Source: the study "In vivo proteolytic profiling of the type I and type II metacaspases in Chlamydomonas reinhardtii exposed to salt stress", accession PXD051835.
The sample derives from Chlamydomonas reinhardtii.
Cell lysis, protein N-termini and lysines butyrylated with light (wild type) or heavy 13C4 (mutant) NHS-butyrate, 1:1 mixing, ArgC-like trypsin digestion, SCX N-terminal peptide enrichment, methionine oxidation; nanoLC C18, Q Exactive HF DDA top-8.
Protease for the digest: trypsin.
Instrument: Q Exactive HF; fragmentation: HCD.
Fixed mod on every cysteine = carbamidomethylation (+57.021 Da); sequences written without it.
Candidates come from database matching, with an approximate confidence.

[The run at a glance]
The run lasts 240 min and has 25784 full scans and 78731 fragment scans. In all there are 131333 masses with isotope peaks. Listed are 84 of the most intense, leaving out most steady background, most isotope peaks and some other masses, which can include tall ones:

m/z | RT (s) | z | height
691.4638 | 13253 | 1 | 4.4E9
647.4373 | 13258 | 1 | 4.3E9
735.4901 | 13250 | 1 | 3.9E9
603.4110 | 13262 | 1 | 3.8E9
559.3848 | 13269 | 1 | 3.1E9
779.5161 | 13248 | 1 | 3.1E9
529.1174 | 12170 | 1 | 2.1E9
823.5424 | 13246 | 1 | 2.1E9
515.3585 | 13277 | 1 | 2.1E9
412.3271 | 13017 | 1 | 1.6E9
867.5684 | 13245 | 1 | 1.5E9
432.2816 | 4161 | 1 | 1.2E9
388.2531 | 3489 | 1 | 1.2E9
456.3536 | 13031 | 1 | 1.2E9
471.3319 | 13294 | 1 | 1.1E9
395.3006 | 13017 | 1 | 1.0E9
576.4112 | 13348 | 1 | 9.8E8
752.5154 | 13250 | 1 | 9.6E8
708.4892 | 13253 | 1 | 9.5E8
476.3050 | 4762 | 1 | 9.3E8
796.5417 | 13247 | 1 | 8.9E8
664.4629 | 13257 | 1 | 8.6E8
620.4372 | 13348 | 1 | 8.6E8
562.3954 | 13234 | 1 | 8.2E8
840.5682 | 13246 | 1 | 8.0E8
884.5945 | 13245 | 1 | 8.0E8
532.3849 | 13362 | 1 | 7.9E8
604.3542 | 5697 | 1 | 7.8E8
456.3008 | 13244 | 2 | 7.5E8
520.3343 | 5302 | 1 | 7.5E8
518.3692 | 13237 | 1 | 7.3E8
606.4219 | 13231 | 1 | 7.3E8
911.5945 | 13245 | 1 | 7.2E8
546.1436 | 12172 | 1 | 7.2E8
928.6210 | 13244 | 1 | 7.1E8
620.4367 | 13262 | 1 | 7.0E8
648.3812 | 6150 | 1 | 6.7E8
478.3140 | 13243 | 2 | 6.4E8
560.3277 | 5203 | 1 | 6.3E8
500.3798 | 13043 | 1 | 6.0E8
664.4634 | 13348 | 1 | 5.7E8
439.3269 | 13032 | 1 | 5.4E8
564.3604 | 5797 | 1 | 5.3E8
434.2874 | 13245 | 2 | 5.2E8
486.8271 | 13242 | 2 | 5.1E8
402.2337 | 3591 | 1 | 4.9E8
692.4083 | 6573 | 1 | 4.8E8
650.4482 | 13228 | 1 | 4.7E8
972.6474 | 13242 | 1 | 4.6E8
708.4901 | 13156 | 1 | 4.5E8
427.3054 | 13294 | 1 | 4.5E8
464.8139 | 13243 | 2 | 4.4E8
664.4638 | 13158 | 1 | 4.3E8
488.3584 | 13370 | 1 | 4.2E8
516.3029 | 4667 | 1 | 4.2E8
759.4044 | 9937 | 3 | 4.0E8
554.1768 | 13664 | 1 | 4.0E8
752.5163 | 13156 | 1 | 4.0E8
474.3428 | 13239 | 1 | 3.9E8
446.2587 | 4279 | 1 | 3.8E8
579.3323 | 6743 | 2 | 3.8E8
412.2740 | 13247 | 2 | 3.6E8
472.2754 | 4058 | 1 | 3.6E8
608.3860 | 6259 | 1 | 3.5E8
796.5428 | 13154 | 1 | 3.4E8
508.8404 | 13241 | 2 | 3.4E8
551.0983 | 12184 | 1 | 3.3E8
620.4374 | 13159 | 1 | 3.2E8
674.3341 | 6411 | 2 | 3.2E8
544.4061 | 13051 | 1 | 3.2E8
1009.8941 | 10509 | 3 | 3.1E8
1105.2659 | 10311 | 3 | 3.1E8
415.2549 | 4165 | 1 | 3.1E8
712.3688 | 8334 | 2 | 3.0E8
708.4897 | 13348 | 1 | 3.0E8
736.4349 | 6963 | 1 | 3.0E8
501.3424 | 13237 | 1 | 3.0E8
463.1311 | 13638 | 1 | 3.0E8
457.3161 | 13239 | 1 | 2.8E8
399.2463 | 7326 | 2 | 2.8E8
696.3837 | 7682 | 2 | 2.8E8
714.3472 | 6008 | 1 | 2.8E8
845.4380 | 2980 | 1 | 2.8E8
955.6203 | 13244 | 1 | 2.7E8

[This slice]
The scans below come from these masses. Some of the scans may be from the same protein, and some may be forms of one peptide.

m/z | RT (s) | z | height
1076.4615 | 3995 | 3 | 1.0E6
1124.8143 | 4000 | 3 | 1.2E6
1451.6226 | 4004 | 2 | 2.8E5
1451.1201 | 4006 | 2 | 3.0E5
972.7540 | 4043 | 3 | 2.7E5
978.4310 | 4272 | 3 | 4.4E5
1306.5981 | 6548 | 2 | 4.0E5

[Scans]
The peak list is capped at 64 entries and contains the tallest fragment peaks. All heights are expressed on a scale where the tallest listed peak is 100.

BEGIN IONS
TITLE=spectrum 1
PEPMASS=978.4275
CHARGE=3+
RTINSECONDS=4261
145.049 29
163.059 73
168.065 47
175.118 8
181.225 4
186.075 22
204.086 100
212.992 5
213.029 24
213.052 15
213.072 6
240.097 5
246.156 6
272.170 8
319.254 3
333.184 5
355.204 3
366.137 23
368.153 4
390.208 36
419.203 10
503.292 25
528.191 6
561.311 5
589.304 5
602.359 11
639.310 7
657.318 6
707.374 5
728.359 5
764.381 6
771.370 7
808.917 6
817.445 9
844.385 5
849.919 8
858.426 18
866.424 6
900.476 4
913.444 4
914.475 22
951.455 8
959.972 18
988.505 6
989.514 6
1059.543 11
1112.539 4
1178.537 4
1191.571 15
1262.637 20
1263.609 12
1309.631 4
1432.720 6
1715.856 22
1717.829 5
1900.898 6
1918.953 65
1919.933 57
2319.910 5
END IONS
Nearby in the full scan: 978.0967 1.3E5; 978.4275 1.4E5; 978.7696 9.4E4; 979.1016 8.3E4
Interpreted peaks: 175.118 [y1 +R]; 246.156 [y2 +A]; 333.184 [y3 +S]; 390.208 [y4 +G]; 503.292 [y5 +I]; 602.359 [y6 +V]; 817.445 [y8 +NT]; 988.505 [y10 +GN]; 1059.543 [y11 +A]; 707.374 [y15²⁺]; 657.318 [b8]; 728.359 [b9 +A]; 914.475 [y9-NH3]; 639.310 [b8-H2O]; 1309.631 [b15-NH3]; 168.065 [HexNAc-2H2O oxonium]; 186.075 [HexNAc-H2O oxonium]; 204.086 [HexNAc oxonium]; 366.137 [HexHexNAc oxonium]; 528.191 [Hex2HexNAc oxonium]; 858.426 [Y0²⁺]; 959.972 [Y1²⁺]; 1715.856 [Y0]; 1918.953 [Y1]; 989.514 [y10 isotope]
Peptide: TSGGPSGIAGNNTVIGSAR with an N-glycan of about 1216 Da, composition not settled, taking the precursor as the M+1 isotope peak - 90%
Protein: Fibrocystin-L (CHLRE_07g340450v5, A0A2K3DKH4)

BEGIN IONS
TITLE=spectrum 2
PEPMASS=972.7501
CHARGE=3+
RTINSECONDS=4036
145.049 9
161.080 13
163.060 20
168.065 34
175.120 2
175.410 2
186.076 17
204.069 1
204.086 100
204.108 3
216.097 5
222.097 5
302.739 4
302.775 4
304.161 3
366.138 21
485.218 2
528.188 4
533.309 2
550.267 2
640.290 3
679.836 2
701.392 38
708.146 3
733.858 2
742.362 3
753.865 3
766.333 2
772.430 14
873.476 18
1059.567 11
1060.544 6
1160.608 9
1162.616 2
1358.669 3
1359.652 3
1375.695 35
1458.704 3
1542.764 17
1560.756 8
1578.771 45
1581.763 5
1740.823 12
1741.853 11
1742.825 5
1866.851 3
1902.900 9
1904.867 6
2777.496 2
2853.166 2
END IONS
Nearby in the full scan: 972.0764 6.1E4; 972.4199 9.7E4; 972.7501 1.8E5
Interpreted peaks: 175.120 [y1 +R]; 533.309 [y5]; 701.392 [y7 +PA]; 772.430 [y8 +A]; 873.476 [y9 +T]; 1059.567 [y10 +W]; 1160.608 [y11 +T]; 216.097 [b2 +NT]; 485.218 [b4-H2O]; 168.065 [HexNAc-2H2O oxonium]; 186.076 [HexNAc-H2O oxonium]; 204.086 [HexNAc oxonium]; 366.138 [HexHexNAc oxonium]; 528.188 [Hex2HexNAc oxonium]; 1375.695 [Y0]; 1578.771 [Y1]
Peptide: N[Glycan:HexNAc2Hex7]TTWTAPAGTTVR - 90%
Protein: Pherophorin domain-containing protein (CHLRE_06g258800v5, A0A2K3DMI5)

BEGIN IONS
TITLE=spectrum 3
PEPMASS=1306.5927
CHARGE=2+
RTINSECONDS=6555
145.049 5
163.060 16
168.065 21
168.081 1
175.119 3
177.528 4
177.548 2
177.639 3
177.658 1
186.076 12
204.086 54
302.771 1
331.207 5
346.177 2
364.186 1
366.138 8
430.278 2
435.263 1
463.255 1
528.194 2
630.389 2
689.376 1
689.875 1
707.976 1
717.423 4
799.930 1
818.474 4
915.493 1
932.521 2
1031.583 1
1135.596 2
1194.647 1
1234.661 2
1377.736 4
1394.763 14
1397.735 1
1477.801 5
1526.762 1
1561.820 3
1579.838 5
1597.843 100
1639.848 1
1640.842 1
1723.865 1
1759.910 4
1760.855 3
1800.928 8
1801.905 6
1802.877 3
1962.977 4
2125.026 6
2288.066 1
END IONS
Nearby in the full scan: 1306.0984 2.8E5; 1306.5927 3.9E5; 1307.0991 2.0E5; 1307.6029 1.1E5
Interpreted peaks: 175.119 [y1 +R]; 331.207 [y3 +GV]; 430.278 [y4 +V]; 630.389 [y6 +SL]; 717.423 [y7 +S]; 818.474 [y8 +T]; 932.521 [y9 +N]; 1031.583 [y10 +V]; 1194.647 [y11 +Y]; 364.186 [b3 +LSY]; 463.255 [b4 +V]; 915.493 [y9-NH3]; 346.177 [b3-H2O]; 435.263 [a4]; 168.065 [HexNAc-2H2O oxonium]; 186.076 [HexNAc-H2O oxonium]; 204.086 [HexNAc oxonium]; 366.138 [HexHexNAc oxonium]; 528.194 [Hex2HexNAc oxonium]; 1394.763 [Y0]; 1597.843 [Y1]; 1800.928 [Y2]; 1962.977 [Y3]; 2125.026 [Y4]
Peptide: LSYVN[Glycan:HexNAc2Hex5]TSSLVGVR with an M+1 precursor - 90%
Protein: Pherophorin domain-containing protein (CHLRE_11g468359v5, A0A2K3D849)

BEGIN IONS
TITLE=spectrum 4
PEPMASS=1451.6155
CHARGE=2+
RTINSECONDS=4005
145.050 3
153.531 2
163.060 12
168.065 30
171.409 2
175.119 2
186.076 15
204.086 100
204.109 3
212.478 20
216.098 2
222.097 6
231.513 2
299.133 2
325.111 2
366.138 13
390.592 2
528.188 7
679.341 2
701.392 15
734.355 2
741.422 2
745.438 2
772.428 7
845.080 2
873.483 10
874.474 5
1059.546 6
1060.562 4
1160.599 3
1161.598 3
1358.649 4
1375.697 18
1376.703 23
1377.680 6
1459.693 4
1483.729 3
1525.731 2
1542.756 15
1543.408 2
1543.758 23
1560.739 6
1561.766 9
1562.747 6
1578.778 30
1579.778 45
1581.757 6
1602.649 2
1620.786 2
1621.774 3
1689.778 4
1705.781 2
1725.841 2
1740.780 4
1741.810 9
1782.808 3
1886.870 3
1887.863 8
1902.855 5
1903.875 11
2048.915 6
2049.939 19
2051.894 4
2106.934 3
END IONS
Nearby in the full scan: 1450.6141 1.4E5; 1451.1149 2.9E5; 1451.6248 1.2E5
Interpreted peaks: 175.119 [y1 +R]; 701.392 [y7]; 772.428 [y8 +A]; 873.483 [y9 +T]; 1059.546 [y10 +W]; 1160.599 [y11 +T]; 216.098 [b2 +NT]; 299.133 [b3-H2O]; 168.065 [HexNAc-2H2O oxonium]; 186.076 [HexNAc-H2O oxonium]; 204.086 [HexNAc oxonium]; 366.138 [HexHexNAc oxonium]; 528.188 [Hex2HexNAc oxonium]; 1375.697 [Y0]; 1578.778 [Y1]; 1161.598 [y11 isotope]; 1376.703 [Y0 isotope]; 1579.778 [Y1 isotope]
Peptide: NTTWTAPAGTTVR plus an N-glycan near 1525 Da; its composition is open, taking the precursor as the M+2 isotope peak - 90%
Protein: Pherophorin domain-containing protein (CHLRE_06g258800v5, A0A2K3DMI5)

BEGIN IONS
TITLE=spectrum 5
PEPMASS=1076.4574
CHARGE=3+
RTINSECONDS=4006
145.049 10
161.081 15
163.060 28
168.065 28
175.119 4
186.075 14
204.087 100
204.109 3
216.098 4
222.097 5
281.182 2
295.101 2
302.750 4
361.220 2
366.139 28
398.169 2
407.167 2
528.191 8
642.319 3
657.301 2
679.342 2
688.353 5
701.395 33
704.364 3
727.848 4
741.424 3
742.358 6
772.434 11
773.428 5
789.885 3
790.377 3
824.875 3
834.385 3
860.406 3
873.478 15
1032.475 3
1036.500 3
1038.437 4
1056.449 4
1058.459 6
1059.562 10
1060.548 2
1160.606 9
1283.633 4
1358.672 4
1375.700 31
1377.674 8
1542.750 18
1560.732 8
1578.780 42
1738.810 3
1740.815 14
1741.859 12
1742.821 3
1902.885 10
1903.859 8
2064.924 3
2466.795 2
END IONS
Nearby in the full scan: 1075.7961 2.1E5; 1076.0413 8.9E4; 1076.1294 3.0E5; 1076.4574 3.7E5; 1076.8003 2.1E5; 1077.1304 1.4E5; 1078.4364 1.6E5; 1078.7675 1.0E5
Interpreted peaks: 175.119 [y1 +R]; 701.395 [y7]; 772.434 [y8 +A]; 873.478 [y9 +T]; 1059.562 [y10 +W]; 1160.606 [y11 +T]; 216.098 [b2 +NT]; 657.301 [b6-H2O]; 168.065 [HexNAc-2H2O oxonium]; 186.075 [HexNAc-H2O oxonium]; 204.087 [HexNAc oxonium]; 366.139 [HexHexNAc oxonium]; 528.191 [Hex2HexNAc oxonium]; 688.353 [Y0²⁺]; 789.885 [Y1²⁺]; 1375.700 [Y0]; 1578.780 [Y1]
Peptide: NTTWTAPAGTTVR plus an N-glycan near 1851 Da; its composition is open, taking the precursor as the M+1 isotope peak - 90%
Protein: Pherophorin domain-containing protein (CHLRE_06g258800v5, A0A2K3DMI5)

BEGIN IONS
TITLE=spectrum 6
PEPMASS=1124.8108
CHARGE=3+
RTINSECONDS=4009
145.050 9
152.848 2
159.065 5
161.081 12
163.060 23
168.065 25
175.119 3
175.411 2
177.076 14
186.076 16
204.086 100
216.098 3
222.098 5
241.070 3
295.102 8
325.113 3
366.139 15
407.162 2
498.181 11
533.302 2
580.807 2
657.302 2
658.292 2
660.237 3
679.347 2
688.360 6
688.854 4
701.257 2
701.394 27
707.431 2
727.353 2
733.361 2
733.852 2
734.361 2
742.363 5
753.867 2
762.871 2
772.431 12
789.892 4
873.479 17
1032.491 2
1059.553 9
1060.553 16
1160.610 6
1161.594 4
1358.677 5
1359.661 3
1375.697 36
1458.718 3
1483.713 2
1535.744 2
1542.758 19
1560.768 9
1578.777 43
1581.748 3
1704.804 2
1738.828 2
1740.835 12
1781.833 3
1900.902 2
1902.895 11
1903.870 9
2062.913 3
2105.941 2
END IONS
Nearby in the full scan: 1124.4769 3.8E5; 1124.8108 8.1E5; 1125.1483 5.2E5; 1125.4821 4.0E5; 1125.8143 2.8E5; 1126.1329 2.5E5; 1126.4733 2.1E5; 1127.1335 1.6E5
Interpreted peaks: 175.119 [y1 +R]; 533.302 [y5]; 701.394 [y7 +PA]; 772.431 [y8 +A]; 873.479 [y9 +T]; 1059.553 [y10 +W]; 1160.610 [y11 +T]; 580.807 [y11²⁺]; 216.098 [b2 +NT]; 657.302 [b6-H2O]; 168.065 [HexNAc-2H2O oxonium]; 186.076 [HexNAc-H2O oxonium]; 204.086 [HexNAc oxonium]; 366.139 [HexHexNAc oxonium]; 789.892 [Y1²⁺]; 1375.697 [Y0]; 1578.777 [Y1]
Peptide: NTTWTAPAGTTVR, glycosylated (about 1997 Da of glycan, composition uncertain) - 90%
Protein: Pherophorin domain-containing protein (CHLRE_06g258800v5, A0A2K3DMI5)

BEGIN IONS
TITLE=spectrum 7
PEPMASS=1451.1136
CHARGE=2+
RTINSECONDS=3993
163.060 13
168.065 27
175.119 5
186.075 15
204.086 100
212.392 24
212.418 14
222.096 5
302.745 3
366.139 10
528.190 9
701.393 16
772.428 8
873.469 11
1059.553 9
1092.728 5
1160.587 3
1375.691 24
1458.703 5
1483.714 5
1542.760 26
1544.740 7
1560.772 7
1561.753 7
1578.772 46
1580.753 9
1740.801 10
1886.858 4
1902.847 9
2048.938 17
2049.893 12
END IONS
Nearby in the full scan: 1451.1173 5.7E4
Interpreted peaks: 175.119 [y1 +R]; 701.393 [y7]; 772.428 [y8 +A]; 873.469 [y9 +T]; 1059.553 [y10 +W]; 1160.587 [y11 +T]; 168.065 [HexNAc-2H2O oxonium]; 186.075 [HexNAc-H2O oxonium]; 204.086 [HexNAc oxonium]; 366.139 [HexHexNAc oxonium]; 528.190 [Hex2HexNAc oxonium]; 1375.691 [Y0]; 1578.772 [Y1]
Peptide: NTTWTAPAGTTVR with an N-glycan of about 1525 Da, composition not settled, taking the precursor as the M+1 isotope peak - 90%
Protein: Pherophorin domain-containing protein (CHLRE_06g258800v5, A0A2K3DMI5)

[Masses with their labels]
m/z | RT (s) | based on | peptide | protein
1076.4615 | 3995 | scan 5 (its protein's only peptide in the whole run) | NTTWTAPAGTTVR with an N-glycan of about 1851 Da, composition not settled, taking the precursor as the M+1 isotope peak | Pherophorin domain-containing protein (A0A2K3DMI5) (rests on one peptide)
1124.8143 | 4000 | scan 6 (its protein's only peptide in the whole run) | NTTWTAPAGTTVR with an N-glycan of about 1997 Da, composition not settled | Pherophorin domain-containing protein (A0A2K3DMI5) (rests on one peptide)
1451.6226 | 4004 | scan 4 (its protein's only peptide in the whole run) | NTTWTAPAGTTVR, glycosylated (about 1525 Da of glycan, composition uncertain), taking the precursor as the M+2 isotope peak | Pherophorin domain-containing protein (A0A2K3DMI5) (rests on one peptide)
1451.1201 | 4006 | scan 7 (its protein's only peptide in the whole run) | NTTWTAPAGTTVR plus an N-glycan near 1525 Da; its composition is open, taking the precursor as the M+1 isotope peak | Pherophorin domain-containing protein (A0A2K3DMI5) (rests on one peptide)
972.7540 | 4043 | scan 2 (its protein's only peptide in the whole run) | N[Glycan:HexNAc2Hex7]TTWTAPAGTTVR | Pherophorin domain-containing protein (A0A2K3DMI5) (rests on one peptide)
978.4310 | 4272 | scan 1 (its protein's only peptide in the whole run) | TSGGPSGIAGNNTVIGSAR plus an N-glycan near 1216 Da; its composition is open, taking the precursor as the M+1 isotope peak | Fibrocystin-L (A0A2K3DKH4) (rests on one peptide)
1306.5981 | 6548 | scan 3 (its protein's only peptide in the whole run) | LSYVN[Glycan:HexNAc2Hex5]TSSLVGVR with an M+1 precursor | Pherophorin domain-containing protein (A0A2K3D849) (rests on one peptide)